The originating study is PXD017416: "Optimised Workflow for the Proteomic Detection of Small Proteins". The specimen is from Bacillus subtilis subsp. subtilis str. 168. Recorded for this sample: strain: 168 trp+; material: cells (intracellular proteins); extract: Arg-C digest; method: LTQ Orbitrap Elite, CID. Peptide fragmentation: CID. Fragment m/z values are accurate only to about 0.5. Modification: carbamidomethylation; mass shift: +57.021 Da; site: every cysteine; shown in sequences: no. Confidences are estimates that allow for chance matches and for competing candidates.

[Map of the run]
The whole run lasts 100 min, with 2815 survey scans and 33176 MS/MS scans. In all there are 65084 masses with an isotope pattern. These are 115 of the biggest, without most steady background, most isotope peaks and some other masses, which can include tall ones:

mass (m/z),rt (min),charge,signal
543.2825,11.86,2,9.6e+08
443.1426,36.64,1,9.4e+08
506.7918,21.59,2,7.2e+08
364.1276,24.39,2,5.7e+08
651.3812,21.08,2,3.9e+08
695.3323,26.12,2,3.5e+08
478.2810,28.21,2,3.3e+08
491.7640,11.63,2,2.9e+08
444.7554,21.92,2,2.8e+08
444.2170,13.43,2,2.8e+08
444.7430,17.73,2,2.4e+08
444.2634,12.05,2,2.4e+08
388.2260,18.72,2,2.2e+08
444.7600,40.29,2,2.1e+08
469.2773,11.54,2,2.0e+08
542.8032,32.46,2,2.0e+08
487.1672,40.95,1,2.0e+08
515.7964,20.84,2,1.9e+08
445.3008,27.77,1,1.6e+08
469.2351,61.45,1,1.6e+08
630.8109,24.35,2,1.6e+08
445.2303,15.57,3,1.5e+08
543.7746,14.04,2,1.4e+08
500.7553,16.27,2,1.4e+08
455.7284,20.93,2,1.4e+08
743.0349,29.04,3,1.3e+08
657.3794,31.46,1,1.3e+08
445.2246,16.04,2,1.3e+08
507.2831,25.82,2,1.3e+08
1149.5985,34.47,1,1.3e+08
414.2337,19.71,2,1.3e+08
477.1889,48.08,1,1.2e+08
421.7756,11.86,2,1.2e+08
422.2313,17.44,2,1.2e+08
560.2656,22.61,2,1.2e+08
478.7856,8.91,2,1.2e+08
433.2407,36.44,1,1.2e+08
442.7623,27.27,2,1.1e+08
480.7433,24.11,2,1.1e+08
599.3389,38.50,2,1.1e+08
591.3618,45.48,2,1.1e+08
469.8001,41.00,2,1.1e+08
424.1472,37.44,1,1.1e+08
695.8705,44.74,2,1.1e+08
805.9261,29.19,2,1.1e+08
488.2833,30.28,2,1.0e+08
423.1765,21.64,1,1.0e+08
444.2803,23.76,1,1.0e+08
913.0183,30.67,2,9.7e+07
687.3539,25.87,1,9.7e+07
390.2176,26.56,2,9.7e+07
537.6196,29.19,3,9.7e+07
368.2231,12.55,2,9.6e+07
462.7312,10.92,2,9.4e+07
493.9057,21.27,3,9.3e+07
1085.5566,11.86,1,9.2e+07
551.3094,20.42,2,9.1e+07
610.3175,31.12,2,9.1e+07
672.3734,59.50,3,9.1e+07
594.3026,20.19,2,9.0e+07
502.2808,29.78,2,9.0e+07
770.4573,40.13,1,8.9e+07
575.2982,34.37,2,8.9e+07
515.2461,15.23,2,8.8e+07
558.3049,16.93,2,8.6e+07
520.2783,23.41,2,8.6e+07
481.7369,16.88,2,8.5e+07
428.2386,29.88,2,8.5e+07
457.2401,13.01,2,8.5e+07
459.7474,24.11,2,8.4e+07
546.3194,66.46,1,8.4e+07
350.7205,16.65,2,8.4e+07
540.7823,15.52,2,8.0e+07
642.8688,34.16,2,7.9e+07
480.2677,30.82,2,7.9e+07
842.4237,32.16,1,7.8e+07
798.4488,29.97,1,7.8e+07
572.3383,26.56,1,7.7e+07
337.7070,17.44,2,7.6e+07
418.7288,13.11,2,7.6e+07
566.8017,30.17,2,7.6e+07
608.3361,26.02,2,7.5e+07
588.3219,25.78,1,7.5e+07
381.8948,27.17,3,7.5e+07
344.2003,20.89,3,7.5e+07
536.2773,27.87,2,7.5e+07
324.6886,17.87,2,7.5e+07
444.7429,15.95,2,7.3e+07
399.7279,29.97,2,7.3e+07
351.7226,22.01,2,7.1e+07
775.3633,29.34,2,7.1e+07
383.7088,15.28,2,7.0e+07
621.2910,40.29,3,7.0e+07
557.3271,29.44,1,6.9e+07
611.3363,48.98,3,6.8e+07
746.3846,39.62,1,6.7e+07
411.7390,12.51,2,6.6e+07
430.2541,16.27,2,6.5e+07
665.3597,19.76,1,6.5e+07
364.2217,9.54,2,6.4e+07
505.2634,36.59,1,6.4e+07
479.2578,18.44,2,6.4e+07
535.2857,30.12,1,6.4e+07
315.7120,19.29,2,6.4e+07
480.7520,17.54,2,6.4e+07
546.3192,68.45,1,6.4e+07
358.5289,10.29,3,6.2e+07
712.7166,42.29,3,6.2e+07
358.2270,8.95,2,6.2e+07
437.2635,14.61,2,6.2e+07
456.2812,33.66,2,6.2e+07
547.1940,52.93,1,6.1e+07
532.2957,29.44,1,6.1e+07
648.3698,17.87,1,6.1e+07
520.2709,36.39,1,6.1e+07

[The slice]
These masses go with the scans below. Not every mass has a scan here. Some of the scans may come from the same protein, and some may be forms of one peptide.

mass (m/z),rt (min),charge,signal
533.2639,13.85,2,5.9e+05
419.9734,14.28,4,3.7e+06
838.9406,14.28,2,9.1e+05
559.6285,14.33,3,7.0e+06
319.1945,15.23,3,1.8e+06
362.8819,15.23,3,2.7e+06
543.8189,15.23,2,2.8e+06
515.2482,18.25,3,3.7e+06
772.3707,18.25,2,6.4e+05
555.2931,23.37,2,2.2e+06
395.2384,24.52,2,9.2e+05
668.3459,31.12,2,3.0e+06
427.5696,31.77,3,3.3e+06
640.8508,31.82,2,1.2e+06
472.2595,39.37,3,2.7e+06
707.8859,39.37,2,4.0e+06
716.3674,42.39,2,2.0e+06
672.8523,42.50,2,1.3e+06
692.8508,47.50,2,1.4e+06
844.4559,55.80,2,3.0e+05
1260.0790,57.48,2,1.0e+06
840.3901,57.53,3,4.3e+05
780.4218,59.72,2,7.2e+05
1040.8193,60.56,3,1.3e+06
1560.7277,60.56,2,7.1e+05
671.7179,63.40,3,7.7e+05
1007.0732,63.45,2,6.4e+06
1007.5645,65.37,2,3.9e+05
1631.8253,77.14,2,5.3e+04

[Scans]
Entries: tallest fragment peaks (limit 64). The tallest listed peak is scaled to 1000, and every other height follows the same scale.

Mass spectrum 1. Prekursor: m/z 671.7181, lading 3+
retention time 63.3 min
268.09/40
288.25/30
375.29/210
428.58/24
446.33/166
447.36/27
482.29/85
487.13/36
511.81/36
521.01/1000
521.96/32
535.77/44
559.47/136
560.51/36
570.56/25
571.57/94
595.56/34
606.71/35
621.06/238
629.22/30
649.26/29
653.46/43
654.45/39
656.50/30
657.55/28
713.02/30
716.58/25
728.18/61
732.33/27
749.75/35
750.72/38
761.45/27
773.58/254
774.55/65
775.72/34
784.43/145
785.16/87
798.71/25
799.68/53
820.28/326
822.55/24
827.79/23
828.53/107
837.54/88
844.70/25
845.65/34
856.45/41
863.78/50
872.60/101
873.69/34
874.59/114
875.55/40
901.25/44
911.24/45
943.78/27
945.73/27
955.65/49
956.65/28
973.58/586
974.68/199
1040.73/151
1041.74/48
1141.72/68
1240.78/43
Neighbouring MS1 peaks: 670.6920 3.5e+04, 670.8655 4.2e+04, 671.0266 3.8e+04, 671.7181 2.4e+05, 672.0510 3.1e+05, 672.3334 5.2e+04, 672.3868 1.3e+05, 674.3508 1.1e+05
Shortlist:
#1 VILQDFTGVPAVVDLASLR	99%
Peak annotations: 288.25 -> y2, 375.29 -> y3, 446.33 -> y4, 559.47 -> y5, 773.58 -> y7, 872.60 -> y8, 943.78 -> y9, 1040.73 -> y10, 521.01 -> y10++, 570.56 -> y11++, 844.70 -> y16++, 901.25 -> y17++, 716.58 -> b6, 874.59 -> b8, 973.58 -> b9, 1141.72 -> b11, 571.57 -> b11++, 1240.78 -> b12, 621.06 -> b12++, 728.18 -> b14++, 784.43 -> b15++, 820.28 -> b16++, 656.50 -> y6-H2O, 955.65 -> b9-H2O, 447.36 -> y4 13C, 560.51 -> y5 13C, 774.55 -> y7 13C, 873.69 -> y8 13C, 875.55 -> b8 13C, 956.65 -> b9-H2O 13C, 974.68 -> b9 13C, 1041.74 -> y10 13C

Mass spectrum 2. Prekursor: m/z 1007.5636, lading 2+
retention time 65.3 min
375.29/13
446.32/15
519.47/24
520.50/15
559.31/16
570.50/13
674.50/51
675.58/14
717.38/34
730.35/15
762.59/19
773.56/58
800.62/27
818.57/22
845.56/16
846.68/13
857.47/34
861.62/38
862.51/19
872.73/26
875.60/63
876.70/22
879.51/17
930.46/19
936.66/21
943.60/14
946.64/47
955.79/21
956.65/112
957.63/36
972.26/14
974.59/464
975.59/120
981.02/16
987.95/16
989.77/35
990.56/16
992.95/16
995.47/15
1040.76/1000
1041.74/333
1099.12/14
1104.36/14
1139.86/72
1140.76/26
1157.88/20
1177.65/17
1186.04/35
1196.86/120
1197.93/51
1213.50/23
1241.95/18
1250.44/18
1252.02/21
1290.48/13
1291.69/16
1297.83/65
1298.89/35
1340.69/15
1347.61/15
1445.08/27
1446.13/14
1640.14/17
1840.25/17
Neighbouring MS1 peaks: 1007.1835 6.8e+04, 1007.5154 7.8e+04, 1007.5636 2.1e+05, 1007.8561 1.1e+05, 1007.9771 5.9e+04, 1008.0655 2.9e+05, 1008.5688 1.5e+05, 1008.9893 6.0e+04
Against scan 1, the neutral mass is about 0.98 Da heavier. Shared peaks include that scan's y7, y8 and y10.
Shortlist:
#1 VILQ(deam)DFTGVPAVVDLASLR	90%
Peak annotations: 674.50 -> y6, 773.56 -> y7, 872.73 -> y8, 1040.76 -> y10, 1139.86 -> y11, 1196.86 -> y12, 1297.83 -> y13, 1445.08 -> y14, 717.38 -> b6, 818.57 -> b7, 875.60 -> b8, 974.59 -> b9, 800.62 -> b7-H2O, 857.47 -> b8-H2O, 956.65 -> b9-H2O, 946.64 -> a9, 675.58 -> y6 13C, 876.70 -> b8 13C, 975.59 -> b9 13C, 1041.74 -> y10 13C, 1140.76 -> y11 13C, 1197.93 -> y12 13C, 1298.89 -> y13 13C, 1446.13 -> y14 13C

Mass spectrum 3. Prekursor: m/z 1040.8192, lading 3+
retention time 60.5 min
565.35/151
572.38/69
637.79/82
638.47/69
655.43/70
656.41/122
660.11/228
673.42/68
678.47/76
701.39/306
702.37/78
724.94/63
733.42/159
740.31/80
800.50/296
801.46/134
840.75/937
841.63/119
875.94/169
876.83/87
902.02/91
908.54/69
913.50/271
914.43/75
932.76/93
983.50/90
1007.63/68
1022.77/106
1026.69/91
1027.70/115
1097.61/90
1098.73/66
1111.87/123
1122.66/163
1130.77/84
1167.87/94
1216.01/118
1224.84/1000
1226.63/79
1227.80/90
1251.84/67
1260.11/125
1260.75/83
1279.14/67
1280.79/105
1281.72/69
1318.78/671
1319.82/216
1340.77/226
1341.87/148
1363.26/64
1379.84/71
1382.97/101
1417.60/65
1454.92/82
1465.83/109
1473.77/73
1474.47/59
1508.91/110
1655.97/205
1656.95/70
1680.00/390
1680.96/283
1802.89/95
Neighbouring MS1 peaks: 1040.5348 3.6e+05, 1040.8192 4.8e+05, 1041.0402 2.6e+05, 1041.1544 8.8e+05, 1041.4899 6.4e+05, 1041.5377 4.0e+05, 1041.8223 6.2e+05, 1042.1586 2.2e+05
Shortlist:
#1 ATIANMAPEYGATCGFFPVDEEALNYLR	90%
Peak annotations: 565.35 -> y4, 678.47 -> y5, 1007.63 -> y8, 1122.66 -> y9, 1318.78 -> y11, 660.11 -> y11++, 1465.83 -> y12, 733.42 -> y12++, 1111.87 -> y19++, 1224.84 -> y21++, 1260.11 -> y22++, 1382.97 -> y24++, 673.42 -> b7, 1508.91 -> b15, 1655.97 -> b16, 1802.89 -> b17, 902.02 -> b17++, 1473.77 -> b27++, 655.43 -> b7-H2O, 656.41 -> b7-NH3, 1319.82 -> y11 13C, 1656.95 -> b16 13C

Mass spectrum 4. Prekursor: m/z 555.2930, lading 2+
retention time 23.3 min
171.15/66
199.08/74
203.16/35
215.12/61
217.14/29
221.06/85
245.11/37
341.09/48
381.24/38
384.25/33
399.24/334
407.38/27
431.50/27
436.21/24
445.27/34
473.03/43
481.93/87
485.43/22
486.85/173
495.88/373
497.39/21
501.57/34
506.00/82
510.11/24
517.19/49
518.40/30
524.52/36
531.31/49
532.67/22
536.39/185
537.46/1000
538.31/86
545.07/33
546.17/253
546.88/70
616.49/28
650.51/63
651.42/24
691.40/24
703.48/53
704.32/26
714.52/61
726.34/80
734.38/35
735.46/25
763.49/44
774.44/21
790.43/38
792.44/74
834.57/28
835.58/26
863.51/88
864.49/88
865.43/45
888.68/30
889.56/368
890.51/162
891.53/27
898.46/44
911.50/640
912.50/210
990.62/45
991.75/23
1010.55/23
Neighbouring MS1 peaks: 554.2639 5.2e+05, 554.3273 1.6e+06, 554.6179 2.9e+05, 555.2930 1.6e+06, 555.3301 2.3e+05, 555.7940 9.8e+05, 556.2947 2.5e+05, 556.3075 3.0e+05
Shortlist:
#1 VVGKFGDSVTT	99%
Peak annotations: 221.06 -> y2, 407.38 -> y4, 726.34 -> y7, 911.50 -> y9, 1010.55 -> y10, 506.00 -> y10++, 199.08 -> b2, 384.25 -> b4, 531.31 -> b5, 703.48 -> b7, 790.43 -> b8, 889.56 -> b9, 990.62 -> b10, 495.88 -> b10++, 203.16 -> y2-H2O, 486.85 -> b10-H2O++, 171.15 -> a2, 546.17 -> prec-H2O++, 704.32 -> b7 13C, 890.51 -> b9 13C, 912.50 -> y9 13C, 991.75 -> b10 13C

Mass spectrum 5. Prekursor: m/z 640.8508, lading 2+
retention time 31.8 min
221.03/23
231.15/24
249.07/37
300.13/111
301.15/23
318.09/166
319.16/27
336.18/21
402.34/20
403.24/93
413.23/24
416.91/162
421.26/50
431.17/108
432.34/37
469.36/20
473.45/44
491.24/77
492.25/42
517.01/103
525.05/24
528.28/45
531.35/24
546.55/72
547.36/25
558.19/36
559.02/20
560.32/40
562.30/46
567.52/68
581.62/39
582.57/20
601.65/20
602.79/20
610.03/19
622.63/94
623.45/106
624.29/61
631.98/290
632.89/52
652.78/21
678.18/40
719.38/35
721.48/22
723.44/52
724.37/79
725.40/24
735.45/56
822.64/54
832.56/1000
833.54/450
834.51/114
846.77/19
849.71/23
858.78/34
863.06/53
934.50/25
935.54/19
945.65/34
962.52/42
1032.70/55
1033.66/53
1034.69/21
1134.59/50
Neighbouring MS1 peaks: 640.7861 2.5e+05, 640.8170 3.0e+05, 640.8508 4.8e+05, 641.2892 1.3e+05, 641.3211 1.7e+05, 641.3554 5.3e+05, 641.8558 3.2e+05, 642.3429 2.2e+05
Shortlist:
#1 FTSIPGFEKVR	99%
Peak annotations: 402.34 -> y3, 531.35 -> y4, 735.45 -> y6, 832.56 -> y7, 416.91 -> y7++, 945.65 -> y8, 1032.70 -> y9, 517.01 -> y9++, 249.07 -> b2, 336.18 -> b3, 546.55 -> b5, 231.15 -> b2-H2O, 318.09 -> b3-H2O, 431.17 -> b4-H2O, 528.28 -> b5-H2O, 421.26 -> a4, 631.98 -> prec-H2O++, 432.34 -> b4-H2O 13C, 547.36 -> b5 13C, 833.54 -> y7 13C

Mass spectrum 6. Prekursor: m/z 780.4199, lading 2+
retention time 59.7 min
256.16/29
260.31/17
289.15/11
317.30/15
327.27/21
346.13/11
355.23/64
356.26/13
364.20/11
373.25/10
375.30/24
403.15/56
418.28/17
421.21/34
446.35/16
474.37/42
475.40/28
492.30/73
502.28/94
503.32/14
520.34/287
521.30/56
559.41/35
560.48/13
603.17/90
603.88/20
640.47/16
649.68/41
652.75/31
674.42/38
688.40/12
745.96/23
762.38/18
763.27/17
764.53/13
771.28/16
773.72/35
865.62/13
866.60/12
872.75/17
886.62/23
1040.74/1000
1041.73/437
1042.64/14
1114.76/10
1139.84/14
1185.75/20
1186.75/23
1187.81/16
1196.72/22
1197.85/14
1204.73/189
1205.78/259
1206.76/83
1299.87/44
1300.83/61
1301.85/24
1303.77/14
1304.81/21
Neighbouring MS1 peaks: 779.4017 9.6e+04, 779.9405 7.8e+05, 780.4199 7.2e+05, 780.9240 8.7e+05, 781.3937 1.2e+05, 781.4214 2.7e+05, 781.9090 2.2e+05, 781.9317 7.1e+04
Compared with scan 1, this peptide measures about 453.31 Da lighter. The peaks in common include that scan's y3, y4, y5 and y10. Shifted by that mass: that scan's b8 to 421.21 (b4 here), b9 to 520.34 (b5 here), b11 to 688.40 (b7 here).
Shortlist:
#1 DFTGVPAVVDLASLR	99%
Peak annotations: 375.30 -> y3, 446.35 -> y4, 559.41 -> y5, 674.42 -> y6, 1040.74 -> y10, 1196.72 -> y12, 649.68 -> y13++, 421.21 -> b4, 520.34 -> b5, 688.40 -> b7, 886.62 -> b9, 403.15 -> b4-H2O, 502.28 -> b5-H2O, 492.30 -> a5, 503.32 -> b5-H2O 13C, 521.30 -> b5 13C, 560.48 -> y5 13C, 1041.73 -> y10 13C, 1197.85 -> y12 13C

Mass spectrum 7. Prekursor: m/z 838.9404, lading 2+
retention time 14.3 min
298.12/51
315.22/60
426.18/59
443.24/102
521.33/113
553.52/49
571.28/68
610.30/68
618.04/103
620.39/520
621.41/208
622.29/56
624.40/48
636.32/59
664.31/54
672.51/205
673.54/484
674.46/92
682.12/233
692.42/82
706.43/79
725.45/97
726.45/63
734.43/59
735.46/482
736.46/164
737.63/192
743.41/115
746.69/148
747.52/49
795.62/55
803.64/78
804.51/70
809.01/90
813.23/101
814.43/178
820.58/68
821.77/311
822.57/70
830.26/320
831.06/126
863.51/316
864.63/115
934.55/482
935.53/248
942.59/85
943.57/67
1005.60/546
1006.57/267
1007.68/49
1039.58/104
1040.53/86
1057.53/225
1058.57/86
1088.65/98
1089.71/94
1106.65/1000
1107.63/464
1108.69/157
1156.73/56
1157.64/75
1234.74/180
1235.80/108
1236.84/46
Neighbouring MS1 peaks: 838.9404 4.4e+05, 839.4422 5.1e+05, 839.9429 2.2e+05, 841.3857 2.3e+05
Shortlist:
#1 ANEQKTAAKDVFQAR	99%
Peak annotations: 521.33 -> y4, 620.39 -> y5, 735.46 -> y6, 863.51 -> y7, 934.55 -> y8, 1005.60 -> y9, 1106.65 -> y10, 1234.74 -> y11, 618.04 -> y11++, 682.12 -> y12++, 746.69 -> y13++, 803.64 -> y14++, 315.22 -> b3, 443.24 -> b4, 571.28 -> b5, 672.51 -> b6, 743.41 -> b7, 814.43 -> b8, 942.59 -> b9, 1057.53 -> b10, 1156.73 -> b11, 1088.65 -> y10-H2O, 737.63 -> y13-H2O++, 298.12 -> b3-NH3, 426.18 -> b4-NH3, 725.45 -> b7-H2O, 1039.58 -> b10-H2O, 830.26 -> prec-H2O++, 621.41 -> y5 13C, 736.46 -> y6 13C, 864.63 -> y7 13C, 935.53 -> y8 13C, 1006.57 -> y9 13C, 1058.57 -> b10 13C, 1107.63 -> y10 13C, 1235.80 -> y11 13C

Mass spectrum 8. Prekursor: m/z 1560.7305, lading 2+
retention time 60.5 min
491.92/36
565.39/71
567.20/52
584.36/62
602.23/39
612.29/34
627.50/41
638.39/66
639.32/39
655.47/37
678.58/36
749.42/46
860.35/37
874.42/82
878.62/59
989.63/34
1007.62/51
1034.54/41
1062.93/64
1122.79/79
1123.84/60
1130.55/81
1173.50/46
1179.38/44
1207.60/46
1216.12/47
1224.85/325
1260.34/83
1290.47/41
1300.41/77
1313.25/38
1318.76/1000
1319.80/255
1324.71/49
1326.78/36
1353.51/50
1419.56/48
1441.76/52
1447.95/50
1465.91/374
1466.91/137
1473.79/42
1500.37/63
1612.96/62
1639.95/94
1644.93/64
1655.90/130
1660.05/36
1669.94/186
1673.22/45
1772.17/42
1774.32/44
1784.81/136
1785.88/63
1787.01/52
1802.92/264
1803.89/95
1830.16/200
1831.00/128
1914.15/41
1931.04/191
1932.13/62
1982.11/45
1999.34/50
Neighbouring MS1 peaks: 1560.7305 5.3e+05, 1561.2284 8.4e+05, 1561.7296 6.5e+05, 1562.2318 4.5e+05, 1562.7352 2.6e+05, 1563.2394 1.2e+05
The same neutral mass as scan 3, at another charge and at about the same time. Recurring here: scan 3's y4, y5, y8, y9, y11, y12, y21++ and y22++.
Shortlist:
#1 ATIANMAPEYGATCGFFPVDEEALNYLR	99%
Peak annotations: 565.39 -> y4, 678.58 -> y5, 749.42 -> y6, 878.62 -> y7, 1007.62 -> y8, 1122.79 -> y9, 1318.76 -> y11, 1465.91 -> y12, 1612.96 -> y13, 1669.94 -> y14, 1830.16 -> y15, 1931.04 -> y16, 1224.85 -> y21++, 1260.34 -> y22++, 1655.90 -> b16, 1802.92 -> b17, 989.63 -> y8-H2O, 1447.95 -> y12-H2O, 584.36 -> b6-H2O, 655.47 -> b7-H2O, 1784.81 -> b17-H2O, 1982.11 -> b19-NH3, 1123.84 -> y9 13C, 1319.80 -> y11 13C, 1466.91 -> y12 13C, 1803.89 -> b17 13C, 1831.00 -> y15 13C, 1932.13 -> y16 13C

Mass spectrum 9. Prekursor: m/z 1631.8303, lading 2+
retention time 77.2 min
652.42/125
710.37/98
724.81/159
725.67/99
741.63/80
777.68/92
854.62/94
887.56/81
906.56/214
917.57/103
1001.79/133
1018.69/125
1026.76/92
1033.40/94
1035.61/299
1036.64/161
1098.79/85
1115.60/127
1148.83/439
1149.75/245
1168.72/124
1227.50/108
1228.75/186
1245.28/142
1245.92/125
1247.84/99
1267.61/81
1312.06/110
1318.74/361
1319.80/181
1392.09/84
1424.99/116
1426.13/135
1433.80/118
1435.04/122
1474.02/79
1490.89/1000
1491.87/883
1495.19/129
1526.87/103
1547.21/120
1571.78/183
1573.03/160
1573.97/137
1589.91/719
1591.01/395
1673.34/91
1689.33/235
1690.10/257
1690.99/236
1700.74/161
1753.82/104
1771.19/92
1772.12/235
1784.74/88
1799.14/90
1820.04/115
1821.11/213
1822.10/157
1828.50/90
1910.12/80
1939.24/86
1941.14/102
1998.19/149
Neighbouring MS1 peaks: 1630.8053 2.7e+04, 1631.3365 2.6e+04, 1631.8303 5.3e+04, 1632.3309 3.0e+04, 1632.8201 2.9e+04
Shortlist:
#1 TLENVLAIYNNPVMVVGDAVIEESEGITDR at M+2	55%
#2 TLENVLAIYN(deam)NPVMVVGDAVIEESEGITDR at M+1	25%
#3 TLENVLAIYNN(deam)PVMVVGDAVIEESEGITDR at M+1	5%
Peak annotations, taking the likeliest candidate: 777.68 -> y7, 906.56 -> y8, 1035.61 -> y9, 1148.83 -> y10, 1247.84 -> y11, 1318.74 -> y12, 1433.80 -> y13, 1490.89 -> y14, 1589.91 -> y15, 1820.04 -> y17, 741.63 -> b7, 854.62 -> b8, 1245.92 -> b11, 1573.03 -> b14, 1771.19 -> b16, 1474.02 -> y14-NH3, 1998.19 -> y19-H2O, 652.42 -> b6-H2O, 1228.75 -> b11-NH3, 1424.99 -> b13-NH3, 1036.64 -> y9 13C, 1149.75 -> y10 13C, 1319.80 -> y12 13C, 1491.87 -> y14 13C, 1573.97 -> b14 13C, 1591.01 -> y15 13C

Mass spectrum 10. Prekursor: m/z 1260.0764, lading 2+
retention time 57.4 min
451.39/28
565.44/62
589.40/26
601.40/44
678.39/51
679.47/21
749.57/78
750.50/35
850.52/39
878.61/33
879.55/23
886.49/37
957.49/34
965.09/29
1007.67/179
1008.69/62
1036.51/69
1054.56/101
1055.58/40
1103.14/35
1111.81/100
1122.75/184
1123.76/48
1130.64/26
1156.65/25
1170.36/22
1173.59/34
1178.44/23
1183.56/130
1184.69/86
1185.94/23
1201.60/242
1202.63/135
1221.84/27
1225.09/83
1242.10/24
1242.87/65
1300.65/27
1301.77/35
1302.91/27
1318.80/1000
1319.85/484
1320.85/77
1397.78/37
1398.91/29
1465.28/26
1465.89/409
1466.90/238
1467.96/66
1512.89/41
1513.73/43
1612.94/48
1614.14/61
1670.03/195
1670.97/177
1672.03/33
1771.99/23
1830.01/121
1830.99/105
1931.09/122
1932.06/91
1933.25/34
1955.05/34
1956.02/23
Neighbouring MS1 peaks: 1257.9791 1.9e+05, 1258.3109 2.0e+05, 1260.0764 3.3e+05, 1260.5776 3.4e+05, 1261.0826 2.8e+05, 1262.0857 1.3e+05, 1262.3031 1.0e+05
Against scan 3, this peptide measures about 601.30 Da lighter. Shared peaks include that scan's y4, y5, y8, y9, y11, y12 and y19++. Moved by the same mass: that scan's b16 to 1054.56 (b10 here), b17 to 1201.60 (b11 here).
Shortlist:
#1 APEYGATCGFFPVDEEALNYLR	99%
Peak annotations: 451.39 -> y3, 565.44 -> y4, 678.39 -> y5, 749.57 -> y6, 878.61 -> y7, 1007.67 -> y8, 1122.75 -> y9, 1221.84 -> y10, 1318.80 -> y11, 1465.89 -> y12, 1612.94 -> y13, 1670.03 -> y14, 1830.01 -> y15, 1931.09 -> y16, 1111.81 -> y19++, 589.40 -> b6, 850.52 -> b8, 1054.56 -> b10, 1201.60 -> b11, 1397.78 -> b13, 1512.89 -> b14, 1955.05 -> b18, 1301.77 -> y11-NH3, 1036.51 -> b10-H2O, 1183.56 -> b11-H2O, 679.47 -> y5 13C, 750.50 -> y6 13C, 1008.69 -> y8 13C, 1055.58 -> b10 13C, 1123.76 -> y9 13C, 1184.69 -> b11-H2O 13C, 1202.63 -> b11 13C, 1302.91 -> y11-NH3 13C, 1319.85 -> y11 13C, 1398.91 -> b13 13C, 1466.90 -> y12 13C, 1513.73 -> b14 13C, 1670.97 -> y14 13C, 1830.99 -> y15 13C, 1932.06 -> y16 13C, 1956.02 -> b18 13C

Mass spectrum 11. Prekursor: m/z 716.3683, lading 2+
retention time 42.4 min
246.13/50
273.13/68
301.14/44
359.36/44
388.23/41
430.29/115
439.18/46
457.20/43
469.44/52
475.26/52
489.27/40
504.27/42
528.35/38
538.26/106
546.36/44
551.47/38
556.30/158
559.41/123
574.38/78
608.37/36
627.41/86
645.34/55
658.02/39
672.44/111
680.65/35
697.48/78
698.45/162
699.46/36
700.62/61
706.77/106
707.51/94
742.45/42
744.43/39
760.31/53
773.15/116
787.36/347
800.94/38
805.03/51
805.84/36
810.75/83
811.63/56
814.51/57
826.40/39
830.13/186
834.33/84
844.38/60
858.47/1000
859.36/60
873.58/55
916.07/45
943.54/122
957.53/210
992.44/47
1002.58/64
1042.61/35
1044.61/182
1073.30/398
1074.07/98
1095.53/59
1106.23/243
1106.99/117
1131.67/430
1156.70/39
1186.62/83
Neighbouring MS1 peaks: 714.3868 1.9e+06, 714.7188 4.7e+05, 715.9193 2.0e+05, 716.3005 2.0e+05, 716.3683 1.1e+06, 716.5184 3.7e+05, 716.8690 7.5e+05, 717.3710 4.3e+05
Shortlist:
#1 SGGVSSVADLEALAR	99%
Peak annotations: 246.13 -> y2, 359.36 -> y3, 430.29 -> y4, 559.41 -> y5, 672.44 -> y6, 787.36 -> y7, 858.47 -> y8, 957.53 -> y9, 1044.61 -> y10, 1131.67 -> y11, 301.14 -> b4, 388.23 -> b5, 475.26 -> b6, 574.38 -> b7, 645.34 -> b8, 760.31 -> b9, 873.58 -> b10, 1002.58 -> b11, 1186.62 -> b13, 457.20 -> b6-H2O, 556.30 -> b7-H2O, 627.41 -> b8-H2O, 742.45 -> b9-H2O, 273.13 -> a4, 707.51 -> prec-H2O++, 859.36 -> y8 13C

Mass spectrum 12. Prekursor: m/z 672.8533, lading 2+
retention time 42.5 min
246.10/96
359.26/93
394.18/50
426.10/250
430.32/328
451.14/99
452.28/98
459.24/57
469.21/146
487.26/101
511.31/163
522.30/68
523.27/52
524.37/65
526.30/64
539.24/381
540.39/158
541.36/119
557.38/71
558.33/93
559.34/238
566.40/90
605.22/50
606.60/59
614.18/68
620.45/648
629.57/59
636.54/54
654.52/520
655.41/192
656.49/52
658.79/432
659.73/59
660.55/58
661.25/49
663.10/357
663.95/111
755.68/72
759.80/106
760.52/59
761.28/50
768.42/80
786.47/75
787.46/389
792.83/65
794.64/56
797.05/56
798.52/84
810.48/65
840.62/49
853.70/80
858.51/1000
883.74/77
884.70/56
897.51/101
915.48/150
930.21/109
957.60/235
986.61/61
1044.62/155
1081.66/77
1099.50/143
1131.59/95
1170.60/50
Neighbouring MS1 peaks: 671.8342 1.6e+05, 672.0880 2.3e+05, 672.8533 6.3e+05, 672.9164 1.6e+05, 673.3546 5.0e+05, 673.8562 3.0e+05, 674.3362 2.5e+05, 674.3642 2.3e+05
Relative to scan 11, the neutral mass is about 87.03 Da lighter. Shared peaks include that scan's y3, y4, y5, y7, y8, y9, y10 and y11. Shifted by that mass: that scan's b7 to 487.26 (b6 here), b8 to 558.33 (b7 here), b10 to 786.47 (b9 here), b11 to 915.48 (b10 here), b13 to 1099.50 (b12 here).
Shortlist:
#1 GGVSSVADLEALAR	99%
Peak annotations: 246.10 -> y2, 359.26 -> y3, 430.32 -> y4, 559.34 -> y5, 787.46 -> y7, 858.51 -> y8, 957.60 -> y9, 1044.62 -> y10, 1131.59 -> y11, 566.40 -> y11++, 487.26 -> b6, 558.33 -> b7, 786.47 -> b9, 915.48 -> b10, 986.61 -> b11, 1099.50 -> b12, 1170.60 -> b13, 840.62 -> y8-H2O, 557.38 -> y11-H2O++, 469.21 -> b6-H2O, 768.42 -> b9-H2O, 897.51 -> b10-H2O, 1081.66 -> b12-H2O, 459.24 -> a6

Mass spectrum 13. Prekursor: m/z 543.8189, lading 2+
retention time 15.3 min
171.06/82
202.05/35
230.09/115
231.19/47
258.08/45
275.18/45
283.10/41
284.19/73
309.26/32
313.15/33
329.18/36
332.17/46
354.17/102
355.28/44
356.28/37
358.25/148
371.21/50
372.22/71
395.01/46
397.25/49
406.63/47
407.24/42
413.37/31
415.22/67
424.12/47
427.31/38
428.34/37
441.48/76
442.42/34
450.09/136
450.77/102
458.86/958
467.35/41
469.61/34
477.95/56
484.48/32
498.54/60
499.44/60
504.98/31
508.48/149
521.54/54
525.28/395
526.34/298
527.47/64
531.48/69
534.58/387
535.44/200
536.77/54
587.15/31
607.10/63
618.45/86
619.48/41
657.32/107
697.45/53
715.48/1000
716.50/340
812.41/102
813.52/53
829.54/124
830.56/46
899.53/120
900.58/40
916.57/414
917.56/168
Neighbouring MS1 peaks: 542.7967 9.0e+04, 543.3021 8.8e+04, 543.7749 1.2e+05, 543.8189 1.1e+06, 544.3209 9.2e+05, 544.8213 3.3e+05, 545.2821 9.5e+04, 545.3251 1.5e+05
Shortlist:
#1 AVSNPPFVKK	99%
Peak annotations: 275.18 -> y2, 618.45 -> y5, 715.48 -> y6, 358.25 -> y6++, 829.54 -> y7, 916.57 -> y8, 458.86 -> y8++, 508.48 -> y9++, 171.06 -> b2, 258.08 -> b3, 372.22 -> b4, 812.41 -> b8, 697.45 -> y6-H2O, 899.53 -> y8-NH3, 354.17 -> b4-H2O, 230.09 -> a3, 534.58 -> prec-H2O++, 619.48 -> y5 13C, 716.50 -> y6 13C, 813.52 -> b8 13C, 830.56 -> y7 13C, 900.58 -> y8-NH3 13C, 917.56 -> y8 13C

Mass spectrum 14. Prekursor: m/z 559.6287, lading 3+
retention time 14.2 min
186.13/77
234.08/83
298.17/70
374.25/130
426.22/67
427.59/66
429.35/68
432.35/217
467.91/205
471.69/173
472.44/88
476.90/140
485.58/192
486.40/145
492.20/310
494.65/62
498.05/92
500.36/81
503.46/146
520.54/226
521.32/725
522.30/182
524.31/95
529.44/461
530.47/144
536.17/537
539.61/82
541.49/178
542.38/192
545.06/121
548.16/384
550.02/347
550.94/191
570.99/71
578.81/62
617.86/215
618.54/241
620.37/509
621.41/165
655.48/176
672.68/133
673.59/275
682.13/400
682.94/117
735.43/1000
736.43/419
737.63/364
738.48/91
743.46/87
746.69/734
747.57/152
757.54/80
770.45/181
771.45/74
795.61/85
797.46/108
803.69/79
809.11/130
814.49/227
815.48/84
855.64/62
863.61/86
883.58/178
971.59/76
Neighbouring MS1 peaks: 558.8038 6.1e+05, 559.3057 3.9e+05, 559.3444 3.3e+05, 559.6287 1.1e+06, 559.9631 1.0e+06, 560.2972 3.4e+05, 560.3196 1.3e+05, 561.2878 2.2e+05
Same neutral mass as scan 7, in a different charge state and at about the same time. Recurring here: that scan's y4, y5, y6, y7, y11++, y12++, y13++ and y14++.
Shortlist:
#1 ANEQKTAAKDVFQAR	99%
Peak annotations: 374.25 -> y3, 521.32 -> y4, 620.37 -> y5, 735.43 -> y6, 863.61 -> y7, 432.35 -> y7++, 467.91 -> y8++, 503.46 -> y9++, 617.86 -> y11++, 682.13 -> y12++, 746.69 -> y13++, 803.69 -> y14++, 536.17 -> y14+++, 186.13 -> b2, 743.46 -> b7, 814.49 -> b8, 471.69 -> b9++, 529.44 -> b10++, 578.81 -> b11++, 298.17 -> b3-NH3, 426.22 -> b4-NH3, 520.54 -> b10-H2O++, 522.30 -> y4 13C, 621.41 -> y5 13C, 736.43 -> y6 13C, 815.48 -> b8 13C

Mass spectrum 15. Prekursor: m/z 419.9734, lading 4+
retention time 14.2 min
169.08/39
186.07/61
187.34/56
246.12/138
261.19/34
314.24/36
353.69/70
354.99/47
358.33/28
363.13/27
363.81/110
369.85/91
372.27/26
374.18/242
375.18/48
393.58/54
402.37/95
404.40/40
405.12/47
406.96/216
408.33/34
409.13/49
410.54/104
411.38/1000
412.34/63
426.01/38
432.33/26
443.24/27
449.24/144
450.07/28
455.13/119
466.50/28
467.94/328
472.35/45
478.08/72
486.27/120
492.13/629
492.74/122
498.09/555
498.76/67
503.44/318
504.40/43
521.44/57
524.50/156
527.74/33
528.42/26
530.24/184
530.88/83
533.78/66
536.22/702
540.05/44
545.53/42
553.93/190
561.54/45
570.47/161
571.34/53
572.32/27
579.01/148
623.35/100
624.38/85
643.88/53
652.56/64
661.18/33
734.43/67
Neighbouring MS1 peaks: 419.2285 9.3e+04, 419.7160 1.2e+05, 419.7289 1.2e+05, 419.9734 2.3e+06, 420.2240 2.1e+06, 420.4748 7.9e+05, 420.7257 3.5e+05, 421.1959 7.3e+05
The same neutral mass as scan 14, in a different charge state and at about the same time. Recurring here: scan 14's b2, b11++, y3, y7++, y8++, y9++ and y14+++.
Shortlist:
#1 ANEQKTAAKDVFQAR	99%
Peak annotations: 246.12 -> y2, 374.18 -> y3, 432.33 -> y7++, 467.94 -> y8++, 503.44 -> y9++, 553.93 -> y10++, 369.85 -> y10+++, 455.13 -> y12+++, 498.09 -> y13+++, 536.22 -> y14+++, 186.07 -> b2, 443.24 -> b4, 579.01 -> b11++, 375.18 -> y3 13C

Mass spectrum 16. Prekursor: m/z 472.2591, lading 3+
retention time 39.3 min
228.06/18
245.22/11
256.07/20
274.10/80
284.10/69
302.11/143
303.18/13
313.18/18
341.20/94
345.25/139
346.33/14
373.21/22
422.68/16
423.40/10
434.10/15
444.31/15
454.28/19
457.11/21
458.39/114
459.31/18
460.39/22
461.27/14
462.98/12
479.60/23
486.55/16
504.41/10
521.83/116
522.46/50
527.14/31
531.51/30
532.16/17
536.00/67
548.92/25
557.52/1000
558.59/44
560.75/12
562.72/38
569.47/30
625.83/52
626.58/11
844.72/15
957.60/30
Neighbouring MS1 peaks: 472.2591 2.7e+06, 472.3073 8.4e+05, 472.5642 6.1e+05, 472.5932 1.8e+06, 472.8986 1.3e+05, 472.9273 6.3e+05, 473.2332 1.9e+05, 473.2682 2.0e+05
Shortlist:
#1 DWAAKGTNLLGIR	90%
Peak annotations: 345.25 -> y3, 458.39 -> y4, 521.83 -> y10++, 557.52 -> y11++, 302.11 -> b2, 373.21 -> b3, 957.60 -> b9, 536.00 -> b10++, 284.10 -> b2-H2O, 274.10 -> a2, 459.31 -> y4 13C

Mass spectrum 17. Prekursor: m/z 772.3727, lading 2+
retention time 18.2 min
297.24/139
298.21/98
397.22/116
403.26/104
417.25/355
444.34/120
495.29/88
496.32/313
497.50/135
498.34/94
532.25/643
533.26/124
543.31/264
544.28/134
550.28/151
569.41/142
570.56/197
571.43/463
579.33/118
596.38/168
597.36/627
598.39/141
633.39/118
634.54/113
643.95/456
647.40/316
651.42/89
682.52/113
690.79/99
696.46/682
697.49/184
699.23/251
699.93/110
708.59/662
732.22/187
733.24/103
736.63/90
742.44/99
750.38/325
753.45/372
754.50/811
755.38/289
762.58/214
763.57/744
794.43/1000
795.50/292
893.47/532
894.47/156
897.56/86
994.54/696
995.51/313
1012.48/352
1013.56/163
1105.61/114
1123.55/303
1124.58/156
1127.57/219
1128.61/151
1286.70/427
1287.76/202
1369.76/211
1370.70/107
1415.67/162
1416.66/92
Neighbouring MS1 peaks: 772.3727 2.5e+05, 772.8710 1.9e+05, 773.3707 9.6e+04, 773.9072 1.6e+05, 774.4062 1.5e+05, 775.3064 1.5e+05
Shortlist:
#1 KEYETVFDDNKR	99%
Peak annotations: 417.25 -> y3, 647.40 -> y5, 794.43 -> y6, 893.47 -> y7, 994.54 -> y8, 1123.55 -> y9, 1286.70 -> y10, 643.95 -> y10++, 1415.67 -> y11, 708.59 -> y11++, 550.28 -> b4, 651.42 -> b5, 750.38 -> b6, 897.56 -> b7, 1012.48 -> b8, 1127.57 -> b9, 1369.76 -> b11, 403.26 -> b3-H2O, 633.39 -> b5-H2O, 532.25 -> y4 or b4-H2O, 763.57 -> prec-H2O++, 795.50 -> y6 13C, 894.47 -> y7 13C, 995.51 -> y8 13C, 1013.56 -> b8 13C, 1124.58 -> y9 13C, 1128.61 -> b9 13C, 1287.76 -> y10 13C, 1370.70 -> b11 13C, 1416.66 -> y11 13C

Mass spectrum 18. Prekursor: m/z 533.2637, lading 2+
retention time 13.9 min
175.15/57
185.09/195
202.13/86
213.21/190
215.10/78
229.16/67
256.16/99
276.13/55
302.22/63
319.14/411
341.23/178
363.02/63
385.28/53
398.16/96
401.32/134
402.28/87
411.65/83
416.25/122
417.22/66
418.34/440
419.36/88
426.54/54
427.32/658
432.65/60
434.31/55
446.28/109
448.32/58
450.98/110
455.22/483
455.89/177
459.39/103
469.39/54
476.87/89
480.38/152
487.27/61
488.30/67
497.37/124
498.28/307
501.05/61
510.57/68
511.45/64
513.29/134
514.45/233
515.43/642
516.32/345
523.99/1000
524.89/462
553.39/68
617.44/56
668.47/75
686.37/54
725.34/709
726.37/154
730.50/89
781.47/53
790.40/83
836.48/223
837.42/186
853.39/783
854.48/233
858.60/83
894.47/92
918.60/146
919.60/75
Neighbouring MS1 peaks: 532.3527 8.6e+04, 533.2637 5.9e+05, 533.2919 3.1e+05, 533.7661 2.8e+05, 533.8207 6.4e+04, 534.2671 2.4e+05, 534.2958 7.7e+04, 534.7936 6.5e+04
Shortlist:
#1 LVQGDYNKE	99%
Peak annotations: 276.13 -> y2, 553.39 -> y4, 725.34 -> y6, 853.39 -> y7, 427.32 -> y7++, 476.87 -> y8++, 213.21 -> b2, 341.23 -> b3, 398.16 -> b4, 513.29 -> b5, 790.40 -> b7, 918.60 -> b8, 185.09 -> a2, 523.99 -> prec-H2O++, 726.37 -> y6 13C, 854.48 -> y7 13C, 919.60 -> b8 13C

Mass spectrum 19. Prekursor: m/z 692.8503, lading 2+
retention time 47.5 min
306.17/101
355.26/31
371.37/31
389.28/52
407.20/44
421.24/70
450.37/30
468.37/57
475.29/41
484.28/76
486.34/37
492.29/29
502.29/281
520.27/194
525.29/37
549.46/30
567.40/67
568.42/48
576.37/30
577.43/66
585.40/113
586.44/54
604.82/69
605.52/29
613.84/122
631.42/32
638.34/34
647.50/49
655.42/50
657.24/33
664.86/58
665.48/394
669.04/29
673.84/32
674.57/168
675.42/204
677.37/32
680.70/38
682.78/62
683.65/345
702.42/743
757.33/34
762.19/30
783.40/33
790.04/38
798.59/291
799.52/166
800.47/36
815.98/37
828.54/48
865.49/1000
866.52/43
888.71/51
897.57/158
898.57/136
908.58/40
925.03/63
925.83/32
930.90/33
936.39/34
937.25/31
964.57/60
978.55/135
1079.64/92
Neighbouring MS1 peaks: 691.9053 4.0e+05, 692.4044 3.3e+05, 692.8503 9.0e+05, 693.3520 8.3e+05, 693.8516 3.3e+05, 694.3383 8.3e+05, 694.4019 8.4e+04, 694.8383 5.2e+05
Shortlist:
#1 SAFTLYPAIDMR	99%
Peak annotations: 421.24 -> y3, 702.42 -> y6, 865.49 -> y7, 978.55 -> y8, 1079.64 -> y9, 613.84 -> y10++, 407.20 -> b4, 520.27 -> b5, 964.57 -> b9, 389.28 -> b4-H2O, 502.29 -> b5-H2O, 492.29 -> a5, 655.42 -> a6, 306.17 -> y2 or b3, 683.65 -> prec-H2O++, 866.52 -> y7 13C

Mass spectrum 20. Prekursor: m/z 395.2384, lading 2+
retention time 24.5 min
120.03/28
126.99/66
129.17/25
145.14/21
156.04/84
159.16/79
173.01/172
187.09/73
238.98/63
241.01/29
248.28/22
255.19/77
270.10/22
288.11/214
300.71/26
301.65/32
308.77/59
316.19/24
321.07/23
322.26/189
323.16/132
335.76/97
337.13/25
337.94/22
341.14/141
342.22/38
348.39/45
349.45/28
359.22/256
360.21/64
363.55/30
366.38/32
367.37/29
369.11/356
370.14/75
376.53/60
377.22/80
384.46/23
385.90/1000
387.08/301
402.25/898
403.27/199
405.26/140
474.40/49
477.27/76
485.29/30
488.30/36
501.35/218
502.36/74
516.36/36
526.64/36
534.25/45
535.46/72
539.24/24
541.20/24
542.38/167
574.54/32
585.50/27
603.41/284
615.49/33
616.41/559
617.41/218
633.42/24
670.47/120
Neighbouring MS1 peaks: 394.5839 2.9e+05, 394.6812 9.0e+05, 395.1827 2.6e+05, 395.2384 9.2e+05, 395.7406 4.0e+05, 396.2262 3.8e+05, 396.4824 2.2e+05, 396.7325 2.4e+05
Shortlist: no reliable match

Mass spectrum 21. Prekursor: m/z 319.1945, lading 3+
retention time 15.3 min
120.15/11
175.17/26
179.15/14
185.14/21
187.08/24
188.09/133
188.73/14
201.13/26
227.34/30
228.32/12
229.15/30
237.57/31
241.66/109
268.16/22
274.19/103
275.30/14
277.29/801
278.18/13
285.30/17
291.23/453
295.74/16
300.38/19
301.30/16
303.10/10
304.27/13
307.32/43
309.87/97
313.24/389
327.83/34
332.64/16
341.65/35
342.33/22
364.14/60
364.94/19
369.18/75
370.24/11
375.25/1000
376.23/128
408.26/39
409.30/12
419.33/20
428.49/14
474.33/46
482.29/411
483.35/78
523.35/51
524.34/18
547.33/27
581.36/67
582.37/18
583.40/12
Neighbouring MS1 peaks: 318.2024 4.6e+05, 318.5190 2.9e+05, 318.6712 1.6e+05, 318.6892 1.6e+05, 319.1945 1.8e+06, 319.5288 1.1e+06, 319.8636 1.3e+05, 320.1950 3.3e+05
Shortlist:
#1 PRDLVTVR	99%
Peak annotations: 175.17 -> y1, 274.19 -> y2, 375.25 -> y3, 188.09 -> y3++, 474.33 -> y4, 237.57 -> y4++, 369.18 -> b3, 185.14 -> b3++, 482.29 -> b4, 241.66 -> b4++, 581.36 -> b5, 291.23 -> b5++, 341.65 -> b6++, 313.24 -> prec-H2O+++, 370.24 -> b3 13C, 376.23 -> y3 13C, 483.35 -> b4 13C, 582.37 -> b5 13C

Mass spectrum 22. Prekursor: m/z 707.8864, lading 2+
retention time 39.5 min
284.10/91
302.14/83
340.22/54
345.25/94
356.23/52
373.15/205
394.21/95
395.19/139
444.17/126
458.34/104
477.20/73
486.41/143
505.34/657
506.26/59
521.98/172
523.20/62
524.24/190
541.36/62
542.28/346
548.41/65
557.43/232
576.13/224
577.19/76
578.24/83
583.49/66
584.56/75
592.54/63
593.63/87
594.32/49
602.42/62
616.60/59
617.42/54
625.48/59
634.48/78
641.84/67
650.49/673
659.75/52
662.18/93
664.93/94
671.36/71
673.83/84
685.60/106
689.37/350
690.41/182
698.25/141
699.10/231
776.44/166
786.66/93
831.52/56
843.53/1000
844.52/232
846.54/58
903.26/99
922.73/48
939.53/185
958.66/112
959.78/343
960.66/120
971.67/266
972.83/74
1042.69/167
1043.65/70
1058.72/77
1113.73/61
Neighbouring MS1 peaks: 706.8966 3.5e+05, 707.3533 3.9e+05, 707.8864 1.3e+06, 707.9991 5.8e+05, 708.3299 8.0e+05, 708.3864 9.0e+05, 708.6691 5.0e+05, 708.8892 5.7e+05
Same neutral mass as scan 16, at another charge and at about the same time. Recurring here: scan 16's b2, b3, y4, y10++ and y11++.
Shortlist:
#1 DWAAKGTNLLGIR	99%
Peak annotations: 458.34 -> y4, 685.60 -> y6, 786.66 -> y7, 843.53 -> y8, 971.67 -> y9, 486.41 -> y9++, 1042.69 -> y10, 521.98 -> y10++, 1113.73 -> y11, 557.43 -> y11++, 650.49 -> y12++, 302.14 -> b2, 373.15 -> b3, 444.17 -> b4, 284.10 -> b2-H2O, 939.53 -> b9-H2O, 345.25 -> y3 or a3, 699.10 -> prec-H2O++, 972.83 -> y9 13C, 1043.65 -> y10 13C

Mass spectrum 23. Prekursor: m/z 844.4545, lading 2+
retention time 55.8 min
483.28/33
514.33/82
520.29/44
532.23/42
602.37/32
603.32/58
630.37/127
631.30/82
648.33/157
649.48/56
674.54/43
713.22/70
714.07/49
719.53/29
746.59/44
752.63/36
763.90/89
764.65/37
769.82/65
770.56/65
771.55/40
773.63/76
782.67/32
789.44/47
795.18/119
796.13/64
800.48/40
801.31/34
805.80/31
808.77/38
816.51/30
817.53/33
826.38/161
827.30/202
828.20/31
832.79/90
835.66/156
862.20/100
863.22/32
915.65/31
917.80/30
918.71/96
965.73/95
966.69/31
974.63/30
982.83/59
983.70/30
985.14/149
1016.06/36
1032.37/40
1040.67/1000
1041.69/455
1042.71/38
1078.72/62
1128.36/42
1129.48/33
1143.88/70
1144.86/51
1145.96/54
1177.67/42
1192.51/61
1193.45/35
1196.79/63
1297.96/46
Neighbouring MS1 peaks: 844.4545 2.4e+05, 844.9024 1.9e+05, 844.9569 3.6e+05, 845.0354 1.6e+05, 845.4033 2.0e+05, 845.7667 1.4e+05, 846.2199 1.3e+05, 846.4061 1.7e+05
Relative to scan 6, the neutral mass is about 128.07 Da heavier. Recurring here: that scan's y6, y10 and y12. Shifted by that mass: scan 6's b5 to 648.33 (b6 here), b7 to 816.51 (b8 here).
Shortlist:
#1 QDFTGVPAVVDLASLR	85%
Peak annotations: 674.54 -> y6, 773.63 -> y7, 1040.67 -> y10, 1196.79 -> y12, 1297.96 -> y13, 648.33 -> b6, 816.51 -> b8, 915.65 -> b9, 532.23 -> b5-NH3, 630.37 -> b6-H2O, 835.66 -> prec-H2O++, 1041.69 -> y10 13C

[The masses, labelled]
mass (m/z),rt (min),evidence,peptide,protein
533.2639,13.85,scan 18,LVQGDYNKE,hisA
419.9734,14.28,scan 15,ANEQKTAAKDVFQAR,citB
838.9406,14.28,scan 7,ANEQKTAAKDVFQAR,citB
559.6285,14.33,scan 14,ANEQKTAAKDVFQAR,citB
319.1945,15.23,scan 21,PRDLVTVR,citB
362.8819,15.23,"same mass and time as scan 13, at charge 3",AVSNPPFVKK,hisA
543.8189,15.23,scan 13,AVSNPPFVKK,hisA
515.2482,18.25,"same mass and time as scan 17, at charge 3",KEYETVFDDNKR,citB
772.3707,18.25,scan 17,KEYETVFDDNKR,citB
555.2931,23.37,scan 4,VVGKFGDSVTT,citB
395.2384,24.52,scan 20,not assigned,-
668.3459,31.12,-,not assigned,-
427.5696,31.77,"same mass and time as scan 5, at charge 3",FTSIPGFEKVR,yxbC
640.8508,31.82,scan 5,FTSIPGFEKVR,yxbC
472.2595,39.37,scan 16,DWAAKGTNLLGIR,citB
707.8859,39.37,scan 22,DWAAKGTNLLGIR,citB
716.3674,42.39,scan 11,SGGVSSVADLEALAR,hisA
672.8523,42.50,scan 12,GGVSSVADLEALAR,hisA
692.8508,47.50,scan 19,SAFTLYPAIDMR,hisA
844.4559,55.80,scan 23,QDFTGVPAVVDLASLR,citB
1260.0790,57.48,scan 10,APEYGATCGFFPVDEEALNYLR,citB
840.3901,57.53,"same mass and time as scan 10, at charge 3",APEYGATCGFFPVDEEALNYLR,citB
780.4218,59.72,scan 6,DFTGVPAVVDLASLR,citB
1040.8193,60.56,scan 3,ATIANMAPEYGATCGFFPVDEEALNYLR,citB
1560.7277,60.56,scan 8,ATIANMAPEYGATCGFFPVDEEALNYLR,citB
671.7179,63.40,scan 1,VILQDFTGVPAVVDLASLR,citB
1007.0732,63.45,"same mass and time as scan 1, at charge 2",VILQDFTGVPAVVDLASLR,citB
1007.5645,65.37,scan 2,VILQ(deam)DFTGVPAVVDLASLR,citB
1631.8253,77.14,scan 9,TLENVLAIYNNPVMVVGDAVIEESEGITDR at M+2 (uncertain),yxbC

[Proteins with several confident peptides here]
- Scans 1, 2, 3, 4, 6, 7, 8, 10, 14, 15, 16, 17, 21, 22 and 23: 10 peptides of Aconitate hydratase A (citB, P09339). These scans cover residues 2-16, 93-111, 308-335, 624-635, 680-690, 795-807 and 859-866 of its 909 residues.
- Scans 5 and 9: 2 peptides of Uncharacterized protein YxbC (yxbC, P46327). These scans cover residues 40-80 of its 330 residues.
- Scans 11, 12, 13, 18 and 19: 5 peptides of 1-(5-phosphoribosyl)-5-[(5-phosphoribosylamino)methylideneamino] imidazole-4-carboxamide isomerase (hisA, O35006). These scans cover residues 2-13, 20-28, 109-118 and 199-213 of its 245 residues.